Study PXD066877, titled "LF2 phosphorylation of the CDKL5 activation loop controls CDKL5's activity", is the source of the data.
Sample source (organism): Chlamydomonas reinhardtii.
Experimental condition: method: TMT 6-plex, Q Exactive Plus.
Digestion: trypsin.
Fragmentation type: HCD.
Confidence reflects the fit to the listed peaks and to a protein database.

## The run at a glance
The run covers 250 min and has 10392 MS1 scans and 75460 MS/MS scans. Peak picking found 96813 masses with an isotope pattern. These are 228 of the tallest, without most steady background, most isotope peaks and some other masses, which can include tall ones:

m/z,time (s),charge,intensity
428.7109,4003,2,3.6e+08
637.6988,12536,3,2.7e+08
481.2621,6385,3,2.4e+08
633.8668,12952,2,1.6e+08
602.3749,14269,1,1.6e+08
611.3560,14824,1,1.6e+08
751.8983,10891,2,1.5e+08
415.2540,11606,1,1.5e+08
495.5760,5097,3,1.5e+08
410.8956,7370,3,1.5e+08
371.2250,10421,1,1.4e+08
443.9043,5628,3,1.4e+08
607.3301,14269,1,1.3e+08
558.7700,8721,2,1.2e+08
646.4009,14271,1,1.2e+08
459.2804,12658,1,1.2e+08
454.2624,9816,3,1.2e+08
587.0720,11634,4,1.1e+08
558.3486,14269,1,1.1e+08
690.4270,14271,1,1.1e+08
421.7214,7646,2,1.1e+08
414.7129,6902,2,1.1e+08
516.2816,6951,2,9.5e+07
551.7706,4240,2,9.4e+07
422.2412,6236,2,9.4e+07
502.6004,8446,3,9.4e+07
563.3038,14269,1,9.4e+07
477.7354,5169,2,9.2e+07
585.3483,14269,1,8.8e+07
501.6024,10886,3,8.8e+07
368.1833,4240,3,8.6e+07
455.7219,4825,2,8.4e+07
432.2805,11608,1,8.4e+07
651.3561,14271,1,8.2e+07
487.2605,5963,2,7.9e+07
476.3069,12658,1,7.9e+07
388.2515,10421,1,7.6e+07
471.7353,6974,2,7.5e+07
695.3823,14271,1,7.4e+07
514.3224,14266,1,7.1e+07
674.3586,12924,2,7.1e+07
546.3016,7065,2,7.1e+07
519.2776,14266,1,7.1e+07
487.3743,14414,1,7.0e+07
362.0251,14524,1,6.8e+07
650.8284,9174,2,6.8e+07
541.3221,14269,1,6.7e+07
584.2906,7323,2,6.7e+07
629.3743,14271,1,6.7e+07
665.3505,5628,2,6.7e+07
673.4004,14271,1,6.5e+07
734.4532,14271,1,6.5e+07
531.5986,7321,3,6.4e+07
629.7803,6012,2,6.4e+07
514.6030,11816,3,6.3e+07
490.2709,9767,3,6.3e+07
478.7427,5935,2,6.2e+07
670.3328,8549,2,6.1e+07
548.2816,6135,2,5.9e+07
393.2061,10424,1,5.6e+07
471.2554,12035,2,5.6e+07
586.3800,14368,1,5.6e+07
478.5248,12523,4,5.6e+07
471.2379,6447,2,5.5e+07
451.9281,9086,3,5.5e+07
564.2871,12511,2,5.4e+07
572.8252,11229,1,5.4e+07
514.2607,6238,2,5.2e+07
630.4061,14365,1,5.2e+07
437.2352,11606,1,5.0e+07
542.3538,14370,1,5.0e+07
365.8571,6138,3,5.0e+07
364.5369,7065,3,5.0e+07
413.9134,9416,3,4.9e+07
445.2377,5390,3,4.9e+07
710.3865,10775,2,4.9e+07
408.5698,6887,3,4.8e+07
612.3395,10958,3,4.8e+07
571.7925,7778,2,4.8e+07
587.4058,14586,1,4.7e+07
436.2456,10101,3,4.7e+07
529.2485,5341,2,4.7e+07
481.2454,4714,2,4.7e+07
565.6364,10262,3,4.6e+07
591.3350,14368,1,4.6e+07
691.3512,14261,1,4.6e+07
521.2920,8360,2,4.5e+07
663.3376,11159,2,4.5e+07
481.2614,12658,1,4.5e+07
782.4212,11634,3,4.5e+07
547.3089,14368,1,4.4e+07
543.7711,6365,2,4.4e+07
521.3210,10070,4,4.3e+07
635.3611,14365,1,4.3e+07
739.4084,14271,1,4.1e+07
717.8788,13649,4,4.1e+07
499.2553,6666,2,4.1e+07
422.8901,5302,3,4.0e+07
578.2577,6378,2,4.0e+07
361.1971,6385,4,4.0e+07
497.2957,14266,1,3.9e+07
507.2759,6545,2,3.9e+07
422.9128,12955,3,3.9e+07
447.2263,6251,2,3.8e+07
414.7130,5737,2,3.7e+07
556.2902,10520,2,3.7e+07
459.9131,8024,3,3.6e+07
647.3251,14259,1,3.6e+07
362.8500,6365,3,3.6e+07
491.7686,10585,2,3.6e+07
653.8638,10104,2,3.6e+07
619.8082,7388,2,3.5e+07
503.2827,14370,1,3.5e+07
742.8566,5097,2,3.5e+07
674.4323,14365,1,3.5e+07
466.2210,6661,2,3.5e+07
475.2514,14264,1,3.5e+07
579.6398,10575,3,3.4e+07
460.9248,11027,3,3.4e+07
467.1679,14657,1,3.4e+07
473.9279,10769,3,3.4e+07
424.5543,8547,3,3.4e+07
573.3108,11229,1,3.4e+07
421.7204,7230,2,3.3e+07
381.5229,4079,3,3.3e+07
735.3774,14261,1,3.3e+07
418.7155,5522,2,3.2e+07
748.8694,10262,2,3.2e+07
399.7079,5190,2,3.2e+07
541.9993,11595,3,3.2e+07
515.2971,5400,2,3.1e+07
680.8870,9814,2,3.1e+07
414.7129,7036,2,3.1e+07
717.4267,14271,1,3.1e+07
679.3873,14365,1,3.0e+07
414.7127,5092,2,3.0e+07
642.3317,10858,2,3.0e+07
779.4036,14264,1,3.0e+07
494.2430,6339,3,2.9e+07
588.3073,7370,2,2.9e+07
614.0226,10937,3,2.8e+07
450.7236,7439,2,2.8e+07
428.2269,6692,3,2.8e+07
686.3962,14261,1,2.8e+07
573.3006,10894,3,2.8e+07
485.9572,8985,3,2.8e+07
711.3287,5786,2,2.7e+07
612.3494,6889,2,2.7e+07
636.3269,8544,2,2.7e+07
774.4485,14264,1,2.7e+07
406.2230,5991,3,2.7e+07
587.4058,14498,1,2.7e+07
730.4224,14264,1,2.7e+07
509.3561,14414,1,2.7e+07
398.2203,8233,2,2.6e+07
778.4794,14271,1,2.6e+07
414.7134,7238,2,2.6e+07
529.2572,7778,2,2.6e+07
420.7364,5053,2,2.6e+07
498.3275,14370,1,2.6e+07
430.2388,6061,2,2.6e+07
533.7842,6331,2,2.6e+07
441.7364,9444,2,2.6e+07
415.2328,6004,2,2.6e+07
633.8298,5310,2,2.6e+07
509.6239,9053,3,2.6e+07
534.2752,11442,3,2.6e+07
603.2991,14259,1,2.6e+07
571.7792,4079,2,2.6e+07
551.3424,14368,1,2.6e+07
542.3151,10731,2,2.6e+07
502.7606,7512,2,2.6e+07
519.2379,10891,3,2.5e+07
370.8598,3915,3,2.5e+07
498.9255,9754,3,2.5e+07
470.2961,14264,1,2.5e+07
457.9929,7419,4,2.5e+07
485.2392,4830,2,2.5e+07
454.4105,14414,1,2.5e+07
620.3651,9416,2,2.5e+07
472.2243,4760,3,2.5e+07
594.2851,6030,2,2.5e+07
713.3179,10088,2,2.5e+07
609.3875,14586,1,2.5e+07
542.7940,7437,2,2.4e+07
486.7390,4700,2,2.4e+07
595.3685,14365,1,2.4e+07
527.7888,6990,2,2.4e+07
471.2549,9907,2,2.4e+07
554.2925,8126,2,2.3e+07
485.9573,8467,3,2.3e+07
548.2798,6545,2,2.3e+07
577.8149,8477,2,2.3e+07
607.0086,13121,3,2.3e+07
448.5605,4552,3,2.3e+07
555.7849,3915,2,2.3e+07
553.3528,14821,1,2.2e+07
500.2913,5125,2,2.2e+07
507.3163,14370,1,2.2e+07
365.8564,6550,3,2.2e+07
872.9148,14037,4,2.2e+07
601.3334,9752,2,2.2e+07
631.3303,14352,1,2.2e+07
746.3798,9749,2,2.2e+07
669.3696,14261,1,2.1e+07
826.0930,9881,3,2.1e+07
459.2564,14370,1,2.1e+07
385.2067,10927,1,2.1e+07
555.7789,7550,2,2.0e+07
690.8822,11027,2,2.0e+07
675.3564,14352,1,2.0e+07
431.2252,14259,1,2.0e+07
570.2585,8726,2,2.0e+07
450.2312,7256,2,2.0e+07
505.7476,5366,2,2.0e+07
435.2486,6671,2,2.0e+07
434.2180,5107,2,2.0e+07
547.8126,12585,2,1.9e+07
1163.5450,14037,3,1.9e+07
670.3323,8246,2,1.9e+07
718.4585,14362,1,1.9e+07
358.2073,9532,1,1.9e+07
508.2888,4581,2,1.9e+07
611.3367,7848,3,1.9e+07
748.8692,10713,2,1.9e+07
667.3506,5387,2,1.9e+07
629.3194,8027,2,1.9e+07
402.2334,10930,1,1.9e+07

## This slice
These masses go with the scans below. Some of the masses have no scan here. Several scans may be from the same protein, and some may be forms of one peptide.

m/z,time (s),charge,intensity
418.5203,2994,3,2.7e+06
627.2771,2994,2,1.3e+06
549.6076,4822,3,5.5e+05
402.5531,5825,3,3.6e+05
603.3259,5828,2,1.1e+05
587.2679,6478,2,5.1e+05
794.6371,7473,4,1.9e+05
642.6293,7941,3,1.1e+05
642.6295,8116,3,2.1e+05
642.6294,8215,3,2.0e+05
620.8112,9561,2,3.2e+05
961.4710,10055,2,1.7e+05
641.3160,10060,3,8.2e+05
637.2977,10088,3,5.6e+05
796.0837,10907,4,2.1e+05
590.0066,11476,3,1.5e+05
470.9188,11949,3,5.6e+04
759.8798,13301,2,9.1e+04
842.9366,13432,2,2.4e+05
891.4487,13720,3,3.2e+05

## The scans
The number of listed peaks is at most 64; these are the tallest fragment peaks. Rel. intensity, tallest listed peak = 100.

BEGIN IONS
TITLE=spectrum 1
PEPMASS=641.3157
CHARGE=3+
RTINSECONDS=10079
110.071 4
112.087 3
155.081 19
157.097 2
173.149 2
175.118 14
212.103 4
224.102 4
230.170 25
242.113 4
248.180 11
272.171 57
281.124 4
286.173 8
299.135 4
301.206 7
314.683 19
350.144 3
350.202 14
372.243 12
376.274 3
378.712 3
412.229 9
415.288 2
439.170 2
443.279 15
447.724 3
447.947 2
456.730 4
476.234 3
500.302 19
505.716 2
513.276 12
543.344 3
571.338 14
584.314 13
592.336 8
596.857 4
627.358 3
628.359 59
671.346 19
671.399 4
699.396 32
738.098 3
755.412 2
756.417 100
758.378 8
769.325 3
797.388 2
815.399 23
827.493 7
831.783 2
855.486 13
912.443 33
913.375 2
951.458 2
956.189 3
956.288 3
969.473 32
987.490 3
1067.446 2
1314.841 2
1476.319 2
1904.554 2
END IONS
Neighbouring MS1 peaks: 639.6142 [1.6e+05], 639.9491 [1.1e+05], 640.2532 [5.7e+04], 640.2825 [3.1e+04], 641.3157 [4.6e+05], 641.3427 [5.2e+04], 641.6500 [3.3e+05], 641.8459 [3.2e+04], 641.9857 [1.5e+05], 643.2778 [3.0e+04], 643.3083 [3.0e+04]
Fragment matches: 175.12 -> y1; 272.17 -> y2; 439.17 -> y3; 769.33 -> y7; 913.38 -> y9; 505.72 -> y10(2+); 1067.45 -> y11; 301.21 -> b1; 372.24 -> b2; 443.28 -> b3; 500.30 -> b4; 571.34 -> b5; 628.36 -> b6; 699.40 -> b7; 756.42 -> b8; 855.49 -> b9; 412.23 -> y4-98; 513.28 -> y5-98; 584.31 -> y6-98; 671.35 -> y7-98; 758.38 -> y8-98; 815.40 -> y9-98; 912.44 -> y10-98; 456.73 -> y10-98(2+); 969.47 -> y11-98; 415.29 -> a3; 543.34 -> a5; 671.40 -> a7; 827.49 -> a9; 155.08 -> internal-GP; 157.10 -> internal-GV; 212.10 -> internal-GPG; 224.10 -> internal-PGS-18; 242.11 -> internal-PGS; 299.14 -> internal-GPGS; 112.09 -> immonium R-17; 230.17 -> whole tag
Rank 1: [TMT6plex]-AAAGAGAGVGPGSSATAS[Phospho]PR (confidence 99%)
Protein: Phospholipid-transporting ATPase (CHLRE_12g536050v5, A0A2K3D566)

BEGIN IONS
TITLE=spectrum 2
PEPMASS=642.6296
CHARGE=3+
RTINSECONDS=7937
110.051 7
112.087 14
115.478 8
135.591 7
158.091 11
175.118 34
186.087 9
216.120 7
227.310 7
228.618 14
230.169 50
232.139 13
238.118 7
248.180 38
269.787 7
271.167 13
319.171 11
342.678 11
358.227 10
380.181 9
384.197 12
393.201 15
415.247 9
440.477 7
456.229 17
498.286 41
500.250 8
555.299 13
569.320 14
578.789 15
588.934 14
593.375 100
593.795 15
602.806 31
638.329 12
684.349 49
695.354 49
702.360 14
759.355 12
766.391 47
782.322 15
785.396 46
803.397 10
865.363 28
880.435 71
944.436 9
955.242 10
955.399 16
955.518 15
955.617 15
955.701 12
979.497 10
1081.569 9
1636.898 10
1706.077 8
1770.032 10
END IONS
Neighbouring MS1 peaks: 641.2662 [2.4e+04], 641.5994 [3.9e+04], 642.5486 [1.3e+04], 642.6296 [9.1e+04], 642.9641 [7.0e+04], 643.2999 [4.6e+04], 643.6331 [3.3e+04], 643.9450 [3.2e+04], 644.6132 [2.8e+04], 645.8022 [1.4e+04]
Fragment matches: 175.12 -> y1; 319.17 -> y3; 456.23 -> y4; 228.62 -> y4(2+); 555.30 -> y5; 759.36 -> y7; 380.18 -> y7(2+); 944.44 -> y9; 358.23 -> b1; 415.25 -> b2; 782.32 -> b5; 158.09 -> y1-17; 695.35 -> y7-64; 766.39 -> y8-64; 880.44 -> y9-64; 979.50 -> y10-64; 498.29 -> b3-98; 569.32 -> b4-98; 684.35 -> b5-98; 785.40 -> b6-98; 865.36 -> b6-18; 112.09 -> immonium R-17; 230.17 -> whole tag
Rank 1: [TMT6plex]-QGT[Phospho]ADTVNAGM[Oxidation]VHGSR (confidence 99%)
Protein: Uncharacterized protein (CHLRE_01g043800v5, A0A2K3E7K8)

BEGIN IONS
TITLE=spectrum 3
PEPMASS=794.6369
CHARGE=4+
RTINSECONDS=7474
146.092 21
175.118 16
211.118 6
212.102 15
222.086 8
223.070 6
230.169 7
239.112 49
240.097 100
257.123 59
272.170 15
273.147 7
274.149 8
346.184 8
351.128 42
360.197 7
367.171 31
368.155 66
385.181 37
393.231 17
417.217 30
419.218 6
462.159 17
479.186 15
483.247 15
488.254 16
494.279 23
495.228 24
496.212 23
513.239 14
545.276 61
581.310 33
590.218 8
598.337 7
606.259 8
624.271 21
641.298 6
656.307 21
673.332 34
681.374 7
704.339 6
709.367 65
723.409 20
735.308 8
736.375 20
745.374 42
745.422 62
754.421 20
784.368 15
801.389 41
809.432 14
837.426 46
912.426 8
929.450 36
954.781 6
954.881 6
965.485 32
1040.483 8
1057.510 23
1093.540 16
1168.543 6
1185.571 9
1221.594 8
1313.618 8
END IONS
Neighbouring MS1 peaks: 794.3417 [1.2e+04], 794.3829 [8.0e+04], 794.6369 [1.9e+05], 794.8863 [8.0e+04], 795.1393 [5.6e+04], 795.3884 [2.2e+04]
Fragment matches: 175.12 -> y1; 360.20 -> y3; 417.22 -> y4; 488.25 -> y5; 545.28 -> y6; 673.33 -> y7; 801.39 -> y8; 929.45 -> y9; 1057.51 -> y10; 1185.57 -> y11; 1313.62 -> y12; 393.23 -> b1; 494.28 -> b2; 581.31 -> b3; 709.37 -> b4; 837.43 -> b5; 965.49 -> b6; 1093.54 -> b7; 1221.59 -> b8; 656.31 -> y7-17; 784.37 -> y8-17; 912.43 -> y9-17; 1040.48 -> y10-17; 1168.54 -> y11-17; 681.37 -> a4; 809.43 -> a5; 257.12 -> internal-QQ; 385.18 -> internal-QQQ; 513.24 -> internal-QQQQ; 230.17 -> whole tag
Rank 1: [TMT6plex]-YTSQQQQQQQQQQQQQQQQGAGGQR with an M+1 precursor (confidence 95%)
Protein: Uncharacterized protein (CHLRE_02g097227v5, A0A2K3E239)

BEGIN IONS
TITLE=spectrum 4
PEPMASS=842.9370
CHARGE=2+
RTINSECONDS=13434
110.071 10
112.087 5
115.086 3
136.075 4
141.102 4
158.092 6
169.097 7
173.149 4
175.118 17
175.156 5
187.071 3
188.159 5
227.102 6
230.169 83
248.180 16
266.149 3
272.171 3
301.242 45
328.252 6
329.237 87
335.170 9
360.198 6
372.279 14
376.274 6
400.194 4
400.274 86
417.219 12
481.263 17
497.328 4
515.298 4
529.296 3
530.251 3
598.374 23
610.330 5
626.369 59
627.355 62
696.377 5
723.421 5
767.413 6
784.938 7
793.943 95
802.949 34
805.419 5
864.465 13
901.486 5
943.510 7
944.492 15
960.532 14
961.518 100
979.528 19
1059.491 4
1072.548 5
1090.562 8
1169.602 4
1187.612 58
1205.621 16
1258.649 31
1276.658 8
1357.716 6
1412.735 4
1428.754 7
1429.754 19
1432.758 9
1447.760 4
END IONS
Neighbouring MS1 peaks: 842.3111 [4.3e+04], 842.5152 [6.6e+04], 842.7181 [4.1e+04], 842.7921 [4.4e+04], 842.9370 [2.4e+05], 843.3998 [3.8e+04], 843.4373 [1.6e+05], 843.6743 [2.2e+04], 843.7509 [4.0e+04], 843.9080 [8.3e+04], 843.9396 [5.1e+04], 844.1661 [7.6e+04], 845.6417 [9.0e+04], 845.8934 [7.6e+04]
Fragment matches: 175.12 -> y1; 360.20 -> y4; 417.22 -> y5; 627.36 -> y7; 1059.49 -> y11; 530.25 -> y11(2+); 329.24 -> b1; 400.27 -> b2; 497.33 -> b3; 626.37 -> b4; 723.42 -> b5; 158.09 -> y1-17; 400.19 -> y5-17; 610.33 -> y7-17; 696.38 -> y8-98; 767.41 -> y9-98; 864.47 -> y10-98; 961.52 -> y11-98; 481.26 -> y11-98(2+); 1090.56 -> y12-98; 1187.61 -> y13-98; 1258.65 -> y14-98; 960.53 -> b8-98; 301.24 -> a1; 372.28 -> a2; 598.37 -> a4; 793.94 -> precursor-98(2+); 141.10 -> internal-AP-28; 169.10 -> internal-AP; 227.10 -> internal-PE; 266.15 -> internal-PPA; 112.09 -> immonium R-17; 230.17 -> whole tag
Rank 1: [TMT6plex]-VAPEPPAS[Phospho]PLGGGAR (confidence 99%)
Protein: Phospholipid-transporting ATPase (CHLRE_12g536050v5, A0A2K3D566)

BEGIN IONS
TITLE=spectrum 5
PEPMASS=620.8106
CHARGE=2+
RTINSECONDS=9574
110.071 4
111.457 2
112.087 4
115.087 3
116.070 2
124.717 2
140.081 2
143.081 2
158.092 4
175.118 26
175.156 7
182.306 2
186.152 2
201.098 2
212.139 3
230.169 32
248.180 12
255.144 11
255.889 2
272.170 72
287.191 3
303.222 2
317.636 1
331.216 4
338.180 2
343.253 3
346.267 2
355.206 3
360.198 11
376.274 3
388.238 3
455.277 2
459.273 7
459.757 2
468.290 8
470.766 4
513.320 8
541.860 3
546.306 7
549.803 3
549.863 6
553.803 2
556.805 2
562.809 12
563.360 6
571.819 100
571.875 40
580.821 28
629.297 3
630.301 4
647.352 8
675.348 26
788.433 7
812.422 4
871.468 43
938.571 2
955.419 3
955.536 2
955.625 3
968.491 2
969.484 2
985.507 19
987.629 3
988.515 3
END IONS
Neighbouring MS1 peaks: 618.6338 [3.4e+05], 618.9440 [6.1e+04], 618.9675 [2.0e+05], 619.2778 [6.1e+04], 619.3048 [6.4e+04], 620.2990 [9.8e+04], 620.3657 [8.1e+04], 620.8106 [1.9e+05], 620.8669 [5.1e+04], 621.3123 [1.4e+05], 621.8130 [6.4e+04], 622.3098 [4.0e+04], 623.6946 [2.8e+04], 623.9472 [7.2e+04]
Fragment matches: 175.12 -> y1; 272.17 -> y2; 331.22 -> b1; 388.24 -> b2; 459.27 -> b3; 546.31 -> b4; 675.35 -> b5; 788.43 -> b6; 158.09 -> y1-17; 255.14 -> y2-17; 355.21 -> y3-98; 468.29 -> y4-98; 812.42 -> y8-98; 871.47 -> b7-98; 303.22 -> a1; 647.35 -> a5; 571.82 -> precursor-98(2+); 112.09 -> immonium R-17; 230.17 -> whole tag
Rank 1: [TMT6plex]-TGASELT[Phospho]PR (confidence 99%)
Protein: Uncharacterized protein (CHLRE_07g313900v5, A0A2K3DII5)

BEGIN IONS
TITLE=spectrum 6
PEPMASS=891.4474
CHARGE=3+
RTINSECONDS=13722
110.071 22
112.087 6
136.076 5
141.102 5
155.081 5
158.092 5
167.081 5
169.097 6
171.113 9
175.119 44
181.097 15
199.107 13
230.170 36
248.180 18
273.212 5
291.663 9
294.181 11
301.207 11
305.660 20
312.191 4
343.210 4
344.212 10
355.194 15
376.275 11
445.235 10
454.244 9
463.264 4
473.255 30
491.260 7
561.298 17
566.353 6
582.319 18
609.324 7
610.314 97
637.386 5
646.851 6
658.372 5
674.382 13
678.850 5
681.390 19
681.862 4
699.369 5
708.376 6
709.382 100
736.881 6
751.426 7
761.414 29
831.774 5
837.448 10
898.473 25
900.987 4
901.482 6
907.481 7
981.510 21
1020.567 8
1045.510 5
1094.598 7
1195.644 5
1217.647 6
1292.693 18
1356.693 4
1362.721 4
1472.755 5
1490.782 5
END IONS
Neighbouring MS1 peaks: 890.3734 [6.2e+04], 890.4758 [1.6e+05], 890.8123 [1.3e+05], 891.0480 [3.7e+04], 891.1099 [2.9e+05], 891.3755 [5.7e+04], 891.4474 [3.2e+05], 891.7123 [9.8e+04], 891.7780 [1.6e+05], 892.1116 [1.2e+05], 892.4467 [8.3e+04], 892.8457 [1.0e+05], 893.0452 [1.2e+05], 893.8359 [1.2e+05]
Fragment matches: 175.12 -> y1; 561.30 -> y5; 674.38 -> y6; 761.41 -> y7; 898.47 -> y8; 1045.51 -> y9; 1356.69 -> y12; 678.85 -> y12(2+); 344.21 -> b1; 473.26 -> b2; 610.31 -> b3; 305.66 -> b3(2+); 709.38 -> b4; 355.19 -> b4(2+); 907.48 -> b6; 454.24 -> b6(2+); 1020.57 -> b7; 158.09 -> y1-17; 981.51 -> y9-64; 1094.60 -> y10-64; 1195.64 -> y11-64; 1292.69 -> y12-64; 646.85 -> y12-64(2+); 445.24 -> b6-18(2+); 1217.65 -> b9-98; 609.32 -> b9-98(2+); 708.38 -> b11-98(2+); 582.32 -> a3; 681.39 -> a4; 171.11 -> internal-LG; 181.10 -> internal-PT-18; 199.11 -> internal-PT; 294.18 -> internal-PTL-18; 312.19 -> internal-PTL; 110.07 -> immonium H; 112.09 -> immonium R-17; 230.17 -> whole tag
Rank 1: [TMT6plex]-NEHVPTLQS[Phospho]PTLM[Oxidation]HSLGTLDR with an M+1 precursor (confidence 99%)
Protein: Dynein, 78 kDa intermediate chain, flagellar outer arm (ODA9, Q39578)

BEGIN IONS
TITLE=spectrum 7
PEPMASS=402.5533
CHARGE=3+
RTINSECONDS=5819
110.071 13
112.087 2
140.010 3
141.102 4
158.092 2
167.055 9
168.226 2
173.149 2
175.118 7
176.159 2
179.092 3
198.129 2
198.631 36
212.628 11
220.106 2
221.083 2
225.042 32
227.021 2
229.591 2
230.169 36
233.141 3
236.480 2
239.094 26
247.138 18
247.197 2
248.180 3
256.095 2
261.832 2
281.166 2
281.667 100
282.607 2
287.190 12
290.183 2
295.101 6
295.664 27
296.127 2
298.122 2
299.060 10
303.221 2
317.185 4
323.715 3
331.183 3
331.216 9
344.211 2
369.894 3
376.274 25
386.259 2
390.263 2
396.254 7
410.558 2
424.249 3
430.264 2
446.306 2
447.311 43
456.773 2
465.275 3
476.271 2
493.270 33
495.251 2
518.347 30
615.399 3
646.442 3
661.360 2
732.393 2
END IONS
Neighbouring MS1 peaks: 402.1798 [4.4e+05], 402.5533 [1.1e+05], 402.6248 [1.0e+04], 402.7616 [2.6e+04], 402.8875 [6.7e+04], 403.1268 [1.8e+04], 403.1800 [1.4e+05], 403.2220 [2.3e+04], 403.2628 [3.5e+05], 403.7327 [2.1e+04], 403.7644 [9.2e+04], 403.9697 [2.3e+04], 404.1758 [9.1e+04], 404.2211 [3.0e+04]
Fragment matches: 376.27 -> y1; 447.31 -> y2; 518.35 -> y3; 615.40 -> y4; 287.19 -> b1; 424.25 -> b2; 212.63 -> b2(2+); 296.13 -> b3(2+); 493.27 -> b3-98; 247.14 -> b3-98(2+); 295.66 -> b4-98(2+); 661.36 -> b5-98; 331.18 -> b5-98(2+); 732.39 -> b6-98; 396.25 -> a2; 369.89 -> precursor-98(3+); 110.07 -> immonium H; 230.17 -> whole tag
Rank 1: [TMT6plex]-GHS[Phospho]PAAK[TMT6plex] (confidence 99%)
Protein: ribonuclease Z (CHLRE_01g039900v5, A0A2K3E7B1)

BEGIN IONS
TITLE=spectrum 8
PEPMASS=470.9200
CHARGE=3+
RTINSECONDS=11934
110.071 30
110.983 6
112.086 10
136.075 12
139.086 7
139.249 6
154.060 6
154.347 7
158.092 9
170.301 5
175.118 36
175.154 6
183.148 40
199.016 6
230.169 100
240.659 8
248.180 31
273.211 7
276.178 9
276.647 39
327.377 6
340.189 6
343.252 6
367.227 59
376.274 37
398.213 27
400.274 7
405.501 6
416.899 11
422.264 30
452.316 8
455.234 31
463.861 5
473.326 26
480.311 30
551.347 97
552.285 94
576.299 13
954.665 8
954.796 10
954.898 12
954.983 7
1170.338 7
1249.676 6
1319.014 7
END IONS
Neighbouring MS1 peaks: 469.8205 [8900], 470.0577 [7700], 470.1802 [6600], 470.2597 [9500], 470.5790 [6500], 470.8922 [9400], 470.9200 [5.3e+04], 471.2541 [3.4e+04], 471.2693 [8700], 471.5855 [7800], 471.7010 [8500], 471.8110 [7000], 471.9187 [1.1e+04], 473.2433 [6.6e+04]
Fragment matches: 175.12 -> y1; 367.23 -> b1; 480.31 -> b2; 240.66 -> b2(2+); 551.35 -> b3; 276.18 -> b3(2+); 158.09 -> y1-17; 398.21 -> y4-98; 455.23 -> y5-98; 552.29 -> y6-98; 276.65 -> y6-98(2+); 452.32 -> a2; 110.07 -> immonium H; 112.09 -> immonium R-17; 230.17 -> whole tag
Rank 1: [TMT6plex]-HLAPIPGPGS[Phospho]R (confidence 90%)
Protein: Uncharacterized protein (CHLRE_02g097227v5, A0A2K3E239)

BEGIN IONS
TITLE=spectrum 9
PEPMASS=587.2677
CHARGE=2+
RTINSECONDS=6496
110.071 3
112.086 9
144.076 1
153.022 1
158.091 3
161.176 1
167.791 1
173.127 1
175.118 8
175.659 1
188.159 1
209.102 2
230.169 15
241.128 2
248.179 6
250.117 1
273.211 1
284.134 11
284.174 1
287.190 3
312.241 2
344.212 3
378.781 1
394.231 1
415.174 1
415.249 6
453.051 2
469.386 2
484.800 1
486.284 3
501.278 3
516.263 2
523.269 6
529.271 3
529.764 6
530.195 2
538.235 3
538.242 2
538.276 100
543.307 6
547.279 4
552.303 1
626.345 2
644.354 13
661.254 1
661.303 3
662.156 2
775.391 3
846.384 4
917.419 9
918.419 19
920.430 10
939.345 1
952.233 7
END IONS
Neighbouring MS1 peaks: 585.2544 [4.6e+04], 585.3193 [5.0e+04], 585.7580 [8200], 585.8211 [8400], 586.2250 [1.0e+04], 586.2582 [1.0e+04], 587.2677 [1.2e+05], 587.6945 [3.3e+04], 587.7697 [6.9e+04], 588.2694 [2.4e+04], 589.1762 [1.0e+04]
Fragment matches: 175.12 -> y1; 287.19 -> b1; 415.25 -> b2; 486.28 -> b3; 543.31 -> b4; 644.35 -> b5; 775.39 -> b6; 158.09 -> y1-17; 661.30 -> y7-98; 626.35 -> b5-18; 538.28 -> precursor-98(2+); 112.09 -> immonium R-17; 230.17 -> whole tag
Rank 1: [TMT6plex]-GQAGTMGS[Phospho]R (confidence 98%)
Protein: Phospholipid-transporting ATPase (CHLRE_12g536050v5, A0A2K3D566)

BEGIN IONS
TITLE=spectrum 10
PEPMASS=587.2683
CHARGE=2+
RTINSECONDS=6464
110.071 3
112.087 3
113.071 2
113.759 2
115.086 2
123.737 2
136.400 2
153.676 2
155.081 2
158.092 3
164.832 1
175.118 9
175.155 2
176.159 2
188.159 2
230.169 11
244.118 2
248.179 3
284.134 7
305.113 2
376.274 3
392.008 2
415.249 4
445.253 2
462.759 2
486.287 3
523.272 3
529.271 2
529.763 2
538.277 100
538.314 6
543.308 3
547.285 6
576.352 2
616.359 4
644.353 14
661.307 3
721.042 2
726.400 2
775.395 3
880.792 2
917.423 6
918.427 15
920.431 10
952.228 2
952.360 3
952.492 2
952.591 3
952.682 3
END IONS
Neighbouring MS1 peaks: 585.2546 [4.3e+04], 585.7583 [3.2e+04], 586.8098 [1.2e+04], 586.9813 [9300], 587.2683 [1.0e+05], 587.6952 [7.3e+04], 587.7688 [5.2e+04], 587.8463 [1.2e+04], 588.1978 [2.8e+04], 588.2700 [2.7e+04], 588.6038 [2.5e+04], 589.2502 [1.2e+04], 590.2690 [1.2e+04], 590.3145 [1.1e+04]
The same precursor as scan 9. The peaks in common include that scan's b2, b3, b4, b5, b6 and y1.
Fragment matches: 175.12 -> y1; 415.25 -> b2; 486.29 -> b3; 543.31 -> b4; 644.35 -> b5; 775.40 -> b6; 158.09 -> y1-17; 661.31 -> y7-98; 616.36 -> a5; 538.28 -> precursor-98(2+); 112.09 -> immonium R-17; 230.17 -> whole tag
Rank 1: [TMT6plex]-GQAGTMGS[Phospho]R (confidence 99%)
Protein: Phospholipid-transporting ATPase (CHLRE_12g536050v5, A0A2K3D566)

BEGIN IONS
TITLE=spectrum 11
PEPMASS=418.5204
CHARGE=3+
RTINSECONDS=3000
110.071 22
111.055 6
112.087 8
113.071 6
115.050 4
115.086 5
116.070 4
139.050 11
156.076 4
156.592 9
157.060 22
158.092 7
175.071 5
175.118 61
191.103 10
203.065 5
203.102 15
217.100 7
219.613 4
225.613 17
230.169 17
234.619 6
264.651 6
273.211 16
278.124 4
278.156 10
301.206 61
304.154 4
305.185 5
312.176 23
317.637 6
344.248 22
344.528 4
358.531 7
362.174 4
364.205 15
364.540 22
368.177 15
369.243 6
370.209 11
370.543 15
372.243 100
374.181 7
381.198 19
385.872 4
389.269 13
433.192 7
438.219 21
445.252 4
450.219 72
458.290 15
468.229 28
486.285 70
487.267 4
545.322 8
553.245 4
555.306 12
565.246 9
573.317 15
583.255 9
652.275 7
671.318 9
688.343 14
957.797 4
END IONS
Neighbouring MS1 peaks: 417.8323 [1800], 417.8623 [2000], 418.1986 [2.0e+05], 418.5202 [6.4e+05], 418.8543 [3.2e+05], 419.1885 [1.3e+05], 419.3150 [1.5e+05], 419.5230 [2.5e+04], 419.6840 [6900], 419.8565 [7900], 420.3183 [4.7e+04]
Fragment matches: 175.12 -> y1; 312.18 -> y2; 156.59 -> y2(2+); 301.21 -> b1; 372.24 -> b2; 486.29 -> b3; 573.32 -> b4; 688.34 -> b5; 158.09 -> y1-17; 381.20 -> y3-98; 191.10 -> y3-98(2+); 468.23 -> y4-98; 234.62 -> y4-98(2+); 583.26 -> y5-98; 555.31 -> b4-18; 671.32 -> b5-17; 273.21 -> a1; 344.25 -> a2; 458.29 -> a3; 545.32 -> a4; 175.07 -> internal-SD-28; 203.07 -> internal-SD; 110.07 -> immonium H; 112.09 -> immonium R-17; 230.17 -> whole tag
Rank 1: [TMT6plex]-AANSDSS[Phospho]HR (confidence 98%)
Protein: Phospholipid-transporting ATPase (CHLRE_12g536050v5, A0A2K3D566)

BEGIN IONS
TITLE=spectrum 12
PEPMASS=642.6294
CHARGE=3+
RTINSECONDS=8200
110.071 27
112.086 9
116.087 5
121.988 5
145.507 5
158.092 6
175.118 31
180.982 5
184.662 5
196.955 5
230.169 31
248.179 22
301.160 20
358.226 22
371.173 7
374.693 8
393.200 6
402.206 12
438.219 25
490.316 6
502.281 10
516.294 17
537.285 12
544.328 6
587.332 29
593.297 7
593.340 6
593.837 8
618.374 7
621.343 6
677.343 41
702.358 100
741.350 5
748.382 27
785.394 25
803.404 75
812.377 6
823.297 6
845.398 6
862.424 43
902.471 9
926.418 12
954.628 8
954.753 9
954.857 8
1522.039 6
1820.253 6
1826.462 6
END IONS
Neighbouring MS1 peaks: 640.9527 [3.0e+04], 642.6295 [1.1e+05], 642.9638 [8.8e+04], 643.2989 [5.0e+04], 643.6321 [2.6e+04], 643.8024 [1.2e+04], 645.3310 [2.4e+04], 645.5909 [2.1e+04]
Fragment matches: 175.12 -> y1; 358.23 -> b1; 516.29 -> b3; 587.33 -> b4; 702.36 -> b5; 803.40 -> b6; 902.47 -> b7; 158.09 -> y1-17; 301.16 -> y3-98; 438.22 -> y4-98; 537.29 -> y5-98; 371.17 -> y7-98(2+); 812.38 -> y8-98; 926.42 -> y9-98; 785.39 -> b6-18; 110.07 -> immonium H; 112.09 -> immonium R-17; 230.17 -> whole tag
Rank 1: [TMT6plex]-QGTADTVNAGM[Oxidation]VHGS[Phospho]R (confidence 99%)
Protein: Uncharacterized protein (CHLRE_01g043800v5, A0A2K3E7K8)

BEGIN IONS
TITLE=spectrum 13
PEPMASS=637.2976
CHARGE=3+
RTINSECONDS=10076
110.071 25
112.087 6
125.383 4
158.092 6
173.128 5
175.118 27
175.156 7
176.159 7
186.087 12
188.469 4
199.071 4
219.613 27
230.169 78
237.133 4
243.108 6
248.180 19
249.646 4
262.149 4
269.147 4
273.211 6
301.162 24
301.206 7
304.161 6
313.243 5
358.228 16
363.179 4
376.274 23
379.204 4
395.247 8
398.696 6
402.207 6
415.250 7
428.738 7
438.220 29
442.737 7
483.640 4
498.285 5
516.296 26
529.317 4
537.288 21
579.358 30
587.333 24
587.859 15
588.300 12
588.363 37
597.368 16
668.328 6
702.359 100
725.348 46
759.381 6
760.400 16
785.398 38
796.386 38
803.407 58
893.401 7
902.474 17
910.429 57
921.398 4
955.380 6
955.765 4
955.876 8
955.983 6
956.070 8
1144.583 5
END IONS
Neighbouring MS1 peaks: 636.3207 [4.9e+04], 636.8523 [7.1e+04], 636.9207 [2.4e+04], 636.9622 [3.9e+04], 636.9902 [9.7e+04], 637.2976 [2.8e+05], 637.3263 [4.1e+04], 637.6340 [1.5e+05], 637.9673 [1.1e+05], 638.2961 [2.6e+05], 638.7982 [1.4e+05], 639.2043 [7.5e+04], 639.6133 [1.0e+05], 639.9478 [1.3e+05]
Against scan 12, this peptide measures about 16.00 Da lighter. Shared peaks include that scan's b1, b3, b4, b5, b6, b7 and y1.
Fragment matches: 175.12 -> y1; 358.23 -> b1; 415.25 -> b2; 516.30 -> b3; 587.33 -> b4; 702.36 -> b5; 803.41 -> b6; 902.47 -> b7; 1144.58 -> b10; 158.09 -> y1-17; 301.16 -> y3-98; 438.22 -> y4-98; 219.61 -> y4-98(2+); 537.29 -> y5-98; 269.15 -> y5-98(2+); 668.33 -> y6-98; 725.35 -> y7-98; 363.18 -> y7-98(2+); 796.39 -> y8-98; 398.70 -> y8-98(2+); 910.43 -> y9-98; 498.29 -> b3-18; 785.40 -> b6-18; 186.09 -> internal-NA; 237.13 -> internal-VH; 243.11 -> internal-NAG; 110.07 -> immonium H; 112.09 -> immonium R-17; 230.17 -> whole tag
Rank 1: [TMT6plex]-QGTADTVNAGMVHGS[Phospho]R (confidence 99%)
Protein: Uncharacterized protein (CHLRE_01g043800v5, A0A2K3E7K8)

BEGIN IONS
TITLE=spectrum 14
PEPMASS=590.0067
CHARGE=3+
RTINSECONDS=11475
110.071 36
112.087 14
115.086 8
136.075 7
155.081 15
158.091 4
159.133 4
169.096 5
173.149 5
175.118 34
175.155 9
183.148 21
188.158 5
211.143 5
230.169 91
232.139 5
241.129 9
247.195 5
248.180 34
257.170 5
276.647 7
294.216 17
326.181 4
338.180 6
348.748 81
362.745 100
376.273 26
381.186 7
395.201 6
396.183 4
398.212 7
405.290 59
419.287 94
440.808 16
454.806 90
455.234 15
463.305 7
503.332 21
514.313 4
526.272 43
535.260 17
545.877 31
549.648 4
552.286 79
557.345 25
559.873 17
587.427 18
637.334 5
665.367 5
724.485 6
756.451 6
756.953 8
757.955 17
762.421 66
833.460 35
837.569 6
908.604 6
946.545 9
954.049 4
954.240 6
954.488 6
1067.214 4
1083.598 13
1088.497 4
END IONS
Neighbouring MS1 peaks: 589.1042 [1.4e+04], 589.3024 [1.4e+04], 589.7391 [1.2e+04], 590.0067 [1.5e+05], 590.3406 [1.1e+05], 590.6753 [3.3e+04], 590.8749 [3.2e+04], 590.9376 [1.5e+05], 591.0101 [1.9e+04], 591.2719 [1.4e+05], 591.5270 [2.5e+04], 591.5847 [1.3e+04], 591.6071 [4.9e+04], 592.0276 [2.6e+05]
Relative to scan 8, the neutral mass is about 357.26 Da heavier. Recurring here: that scan's y1. Shifted by that mass, divided by the ion's charge: scan 8's b1 to 724.49 (b2 here), b2 to 837.57 (b3 here), b2(2+) to 419.29 (b3(2+) here), b3 to 908.60 (b4 here), b3(2+) to 454.81 (b4(2+) here).
Fragment matches: 175.12 -> y1; 587.43 -> b1; 294.22 -> b1(2+); 724.49 -> b2; 362.75 -> b2(2+); 837.57 -> b3; 419.29 -> b3(2+); 908.60 -> b4; 454.81 -> b4(2+); 503.33 -> b5(2+); 559.87 -> b6(2+); 158.09 -> y1-17; 398.21 -> y4-98; 455.23 -> y5-98; 552.29 -> y6-98; 276.65 -> y6-98(2+); 665.37 -> y7-98; 762.42 -> y8-98; 833.46 -> y9-98; 946.55 -> y10-98; 1083.60 -> y11-98; 557.35 -> precursor-98(3+); 155.08 -> internal-PG; 169.10 -> internal-AP; 183.15 -> internal-PI-28; 211.14 -> internal-PI; 110.07 -> immonium H; 112.09 -> immonium R-17; 230.17 -> whole tag
Rank 1: [TMT6plex]-K[TMT6plex]HLAPIPGPGS[Phospho]R (confidence 99%)
Protein: Uncharacterized protein (CHLRE_02g097227v5, A0A2K3E239)

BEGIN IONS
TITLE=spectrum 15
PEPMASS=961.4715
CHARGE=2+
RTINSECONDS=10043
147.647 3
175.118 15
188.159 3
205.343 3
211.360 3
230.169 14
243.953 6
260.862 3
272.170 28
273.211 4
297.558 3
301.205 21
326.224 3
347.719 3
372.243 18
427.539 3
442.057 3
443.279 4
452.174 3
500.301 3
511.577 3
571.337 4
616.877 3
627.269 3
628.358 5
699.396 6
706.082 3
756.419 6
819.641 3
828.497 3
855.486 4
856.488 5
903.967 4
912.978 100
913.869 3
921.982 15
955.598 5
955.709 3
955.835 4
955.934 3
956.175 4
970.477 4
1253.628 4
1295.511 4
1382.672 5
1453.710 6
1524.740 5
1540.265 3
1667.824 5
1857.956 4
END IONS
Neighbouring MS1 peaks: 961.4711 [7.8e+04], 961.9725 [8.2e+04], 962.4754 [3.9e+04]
Same neutral mass as scan 1, in a different charge state. Recurring here: scan 1's b4, b5, b6, b7, b8, b9, y1 and y2.
Fragment matches: 175.12 -> y1; 272.17 -> y2; 301.21 -> b1; 372.24 -> b2; 443.28 -> b3; 500.30 -> b4; 571.34 -> b5; 628.36 -> b6; 699.40 -> b7; 756.42 -> b8; 855.49 -> b9; 1253.63 -> y15-98; 273.21 -> a1; 230.17 -> whole tag
Rank 1: [TMT6plex]-AAAGAGAGVGPGSSATAS[Phospho]PR (confidence 70%); [TMT6plex]-AAAGAGAGVGPGS[Phospho]SATASPR (confidence 10%); [TMT6plex]-AAAGAGAGVGPGSS[Phospho]ATASPR (confidence 10%); [TMT6plex]-AAAGAGAGVGPGSSAT[Phospho]ASPR (confidence 5%)
Positional isomers that this scan does not fully resolve.
Protein: Phospholipid-transporting ATPase (CHLRE_12g536050v5, A0A2K3D566)

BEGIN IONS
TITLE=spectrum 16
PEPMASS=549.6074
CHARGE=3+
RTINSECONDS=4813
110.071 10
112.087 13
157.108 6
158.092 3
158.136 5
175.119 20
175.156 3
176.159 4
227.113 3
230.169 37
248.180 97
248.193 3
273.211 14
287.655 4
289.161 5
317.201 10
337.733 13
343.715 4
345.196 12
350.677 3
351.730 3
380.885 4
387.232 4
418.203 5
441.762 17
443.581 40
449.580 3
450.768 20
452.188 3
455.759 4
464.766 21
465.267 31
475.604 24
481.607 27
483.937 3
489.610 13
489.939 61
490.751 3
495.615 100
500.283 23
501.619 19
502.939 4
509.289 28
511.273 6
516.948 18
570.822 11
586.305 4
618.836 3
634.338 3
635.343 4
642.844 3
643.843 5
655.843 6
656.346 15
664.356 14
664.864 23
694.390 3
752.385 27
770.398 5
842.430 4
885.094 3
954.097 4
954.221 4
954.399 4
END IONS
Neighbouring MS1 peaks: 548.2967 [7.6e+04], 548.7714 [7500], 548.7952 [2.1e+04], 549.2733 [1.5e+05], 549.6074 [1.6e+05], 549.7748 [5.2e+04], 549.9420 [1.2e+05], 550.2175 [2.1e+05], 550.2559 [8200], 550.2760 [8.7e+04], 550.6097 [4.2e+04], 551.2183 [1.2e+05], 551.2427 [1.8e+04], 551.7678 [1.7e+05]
Fragment matches: 175.12 -> y1; 289.16 -> y3; 418.20 -> y4; 287.66 -> y5(2+); 345.20 -> b1; 351.73 -> b2(2+); 157.11 -> y1-18; 158.09 -> y1-17; 350.68 -> y7-98(2+); 317.20 -> a1; 516.95 -> precursor-98(3+); 112.09 -> immonium R-17; 230.17 -> whole tag
Rank 1: [TMT6plex]-DK[TMT6plex]M[Oxidation]GS[Phospho]REGGR (confidence 90%)
Protein: Uncharacterized protein (CHLRE_02g097227v5, A0A2K3E239)

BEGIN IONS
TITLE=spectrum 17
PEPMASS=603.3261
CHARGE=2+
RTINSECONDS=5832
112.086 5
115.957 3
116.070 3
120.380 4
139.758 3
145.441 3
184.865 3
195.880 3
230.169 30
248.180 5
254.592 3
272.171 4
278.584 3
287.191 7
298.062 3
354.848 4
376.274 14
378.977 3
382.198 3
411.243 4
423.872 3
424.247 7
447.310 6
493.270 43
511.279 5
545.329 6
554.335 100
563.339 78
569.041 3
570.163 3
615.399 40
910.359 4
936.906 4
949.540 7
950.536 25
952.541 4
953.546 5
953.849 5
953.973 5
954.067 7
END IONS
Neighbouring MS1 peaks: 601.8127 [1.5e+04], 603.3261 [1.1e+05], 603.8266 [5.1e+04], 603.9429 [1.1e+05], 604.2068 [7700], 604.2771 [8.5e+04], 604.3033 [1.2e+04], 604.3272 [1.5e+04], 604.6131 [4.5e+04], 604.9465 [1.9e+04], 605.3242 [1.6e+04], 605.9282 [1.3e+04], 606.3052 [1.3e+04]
The same neutral mass as scan 7, in a different charge state and at about the same time. The peaks in common include that scan's b1, b2, y1, y2 and y4.
Fragment matches: 376.27 -> y1; 447.31 -> y2; 615.40 -> y4; 287.19 -> b1; 424.25 -> b2; 411.24 -> y6-98(2+); 493.27 -> b3-98; 554.34 -> precursor-98(2+); 230.17 -> whole tag
Rank 1: [TMT6plex]-GHS[Phospho]PAAK[TMT6plex] (confidence 99%)
Protein: ribonuclease Z (CHLRE_01g039900v5, A0A2K3E7B1)

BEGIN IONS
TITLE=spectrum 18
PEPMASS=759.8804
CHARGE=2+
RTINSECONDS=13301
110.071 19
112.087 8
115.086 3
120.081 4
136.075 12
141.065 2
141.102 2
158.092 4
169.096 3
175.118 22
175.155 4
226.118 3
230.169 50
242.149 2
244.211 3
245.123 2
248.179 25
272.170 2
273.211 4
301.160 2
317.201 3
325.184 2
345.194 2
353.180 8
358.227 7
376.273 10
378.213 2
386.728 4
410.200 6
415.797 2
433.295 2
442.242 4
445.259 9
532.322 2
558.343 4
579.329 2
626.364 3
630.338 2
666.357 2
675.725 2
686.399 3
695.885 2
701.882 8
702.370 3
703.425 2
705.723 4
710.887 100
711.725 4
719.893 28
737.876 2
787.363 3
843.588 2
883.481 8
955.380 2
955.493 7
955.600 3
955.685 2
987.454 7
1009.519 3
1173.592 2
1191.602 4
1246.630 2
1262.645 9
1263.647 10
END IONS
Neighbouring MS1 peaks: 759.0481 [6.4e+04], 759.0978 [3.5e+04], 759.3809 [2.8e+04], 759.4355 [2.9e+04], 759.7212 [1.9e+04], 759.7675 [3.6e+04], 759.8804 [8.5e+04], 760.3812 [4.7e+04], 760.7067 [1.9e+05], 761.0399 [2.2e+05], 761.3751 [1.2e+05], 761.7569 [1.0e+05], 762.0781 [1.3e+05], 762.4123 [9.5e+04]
Fragment matches: 175.12 -> y1; 666.36 -> y5; 317.20 -> b1; 445.26 -> b2; 558.34 -> b3; 686.40 -> b4; 158.09 -> y1-17; 245.12 -> y2-17; 883.48 -> b6-98; 710.89 -> precursor-98(2+); 112.09 -> immonium R-17; 136.08 -> immonium Y; 230.17 -> whole tag
Rank 1: [TMT6plex]-SQLQS[Phospho]QLYSR (confidence 99%)
Protein: Uncharacterized protein (CHLRE_02g097227v5, A0A2K3E239)

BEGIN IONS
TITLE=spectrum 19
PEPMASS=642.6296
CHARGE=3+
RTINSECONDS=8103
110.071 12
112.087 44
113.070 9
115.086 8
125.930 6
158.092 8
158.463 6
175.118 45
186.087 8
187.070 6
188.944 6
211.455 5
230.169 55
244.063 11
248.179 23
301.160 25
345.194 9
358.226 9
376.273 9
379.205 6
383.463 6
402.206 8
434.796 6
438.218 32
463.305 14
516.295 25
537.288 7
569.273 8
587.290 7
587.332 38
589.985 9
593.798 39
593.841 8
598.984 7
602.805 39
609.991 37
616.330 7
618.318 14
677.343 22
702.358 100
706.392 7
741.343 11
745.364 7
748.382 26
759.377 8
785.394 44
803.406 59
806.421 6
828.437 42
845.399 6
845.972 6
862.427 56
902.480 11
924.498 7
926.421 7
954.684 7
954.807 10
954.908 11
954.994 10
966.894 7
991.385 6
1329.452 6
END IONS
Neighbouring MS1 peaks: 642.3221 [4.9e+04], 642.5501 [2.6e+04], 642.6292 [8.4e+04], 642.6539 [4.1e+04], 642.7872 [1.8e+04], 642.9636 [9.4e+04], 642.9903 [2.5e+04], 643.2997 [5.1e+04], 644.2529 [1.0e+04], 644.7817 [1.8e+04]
The same precursor as scan 12, but 2 min earlier. Shared peaks include that scan's b1, b3, b4, b5, b6, b7 and y1.
Fragment matches: 175.12 -> y1; 358.23 -> b1; 516.30 -> b3; 587.33 -> b4; 702.36 -> b5; 803.41 -> b6; 902.48 -> b7; 158.09 -> y1-17; 301.16 -> y3-98; 438.22 -> y4-98; 537.29 -> y5-98; 741.34 -> y7-98; 926.42 -> y9-98; 785.39 -> b6-18; 110.07 -> immonium H; 112.09 -> immonium R-17; 230.17 -> whole tag
Rank 1: [TMT6plex]-QGTADTVNAGM[Oxidation]VHGS[Phospho]R (confidence 99%)
Protein: Uncharacterized protein (CHLRE_01g043800v5, A0A2K3E7K8)

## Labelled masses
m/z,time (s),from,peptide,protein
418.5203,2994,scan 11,[TMT6plex]-AANSDSS[Phospho]HR,Phospholipid-transporting ATPase (A0A2K3D566)
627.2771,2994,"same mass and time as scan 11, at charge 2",[TMT6plex]-AANSDSS[Phospho]HR,Phospholipid-transporting ATPase (A0A2K3D566)
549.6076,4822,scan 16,[TMT6plex]-DK[TMT6plex]M[Oxidation]GS[Phospho]REGGR,Uncharacterized protein (A0A2K3E239)
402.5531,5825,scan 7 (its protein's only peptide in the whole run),[TMT6plex]-GHS[Phospho]PAAK[TMT6plex],ribonuclease Z (A0A2K3E7B1) (rests on one peptide)
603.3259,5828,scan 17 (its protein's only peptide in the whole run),[TMT6plex]-GHS[Phospho]PAAK[TMT6plex],ribonuclease Z (A0A2K3E7B1) (rests on one peptide)
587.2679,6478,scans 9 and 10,[TMT6plex]-GQAGTMGS[Phospho]R,Phospholipid-transporting ATPase (A0A2K3D566)
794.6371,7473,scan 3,[TMT6plex]-YTSQQQQQQQQQQQQQQQQGAGGQR with an M+1 precursor,Uncharacterized protein (A0A2K3E239)
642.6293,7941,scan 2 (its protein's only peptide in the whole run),[TMT6plex]-QGT[Phospho]ADTVNAGM[Oxidation]VHGSR,Uncharacterized protein (A0A2K3E7K8) (rests on one peptide)
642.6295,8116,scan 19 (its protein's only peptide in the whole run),[TMT6plex]-QGTADTVNAGM[Oxidation]VHGS[Phospho]R,Uncharacterized protein (A0A2K3E7K8) (rests on one peptide)
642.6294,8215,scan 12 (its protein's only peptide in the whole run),[TMT6plex]-QGTADTVNAGM[Oxidation]VHGS[Phospho]R,Uncharacterized protein (A0A2K3E7K8) (rests on one peptide)
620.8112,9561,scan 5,[TMT6plex]-TGASELT[Phospho]PR,Uncharacterized protein (A0A2K3DII5)
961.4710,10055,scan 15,[TMT6plex]-AAAGAGAGVGPGSSATAS[Phospho]PR (site uncertain),Phospholipid-transporting ATPase (A0A2K3D566)
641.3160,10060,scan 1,[TMT6plex]-AAAGAGAGVGPGSSATAS[Phospho]PR,Phospholipid-transporting ATPase (A0A2K3D566)
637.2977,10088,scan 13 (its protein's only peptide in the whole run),[TMT6plex]-QGTADTVNAGMVHGS[Phospho]R,Uncharacterized protein (A0A2K3E7K8) (rests on one peptide)
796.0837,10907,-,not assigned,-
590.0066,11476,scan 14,[TMT6plex]-K[TMT6plex]HLAPIPGPGS[Phospho]R,Uncharacterized protein (A0A2K3E239)
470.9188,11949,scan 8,[TMT6plex]-HLAPIPGPGS[Phospho]R,Uncharacterized protein (A0A2K3E239)
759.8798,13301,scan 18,[TMT6plex]-SQLQS[Phospho]QLYSR,Uncharacterized protein (A0A2K3E239)
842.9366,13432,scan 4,[TMT6plex]-VAPEPPAS[Phospho]PLGGGAR,Phospholipid-transporting ATPase (A0A2K3D566)
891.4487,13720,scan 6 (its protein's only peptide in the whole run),[TMT6plex]-NEHVPTLQS[Phospho]PTLM[Oxidation]HSLGTLDR with an M+1 precursor,ODA9 (rests on one peptide)

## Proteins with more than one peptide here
- Scans 1, 4, 9, 10, 11 and 15: 4 peptides of Phospholipid-transporting ATPase (CHLRE_12g536050v5, A0A2K3D566). These scans cover residues 1253-1261, 1300-1314, 1581-1600 and 1608-1616 of its 1667 residues.
- Scans 3, 8, 14, 16 and 18: 5 peptides of Uncharacterized protein (CHLRE_02g097227v5, A0A2K3E239). These scans cover residues 142-151, 160-184, 313-324 and 429-438 of its 745 residues.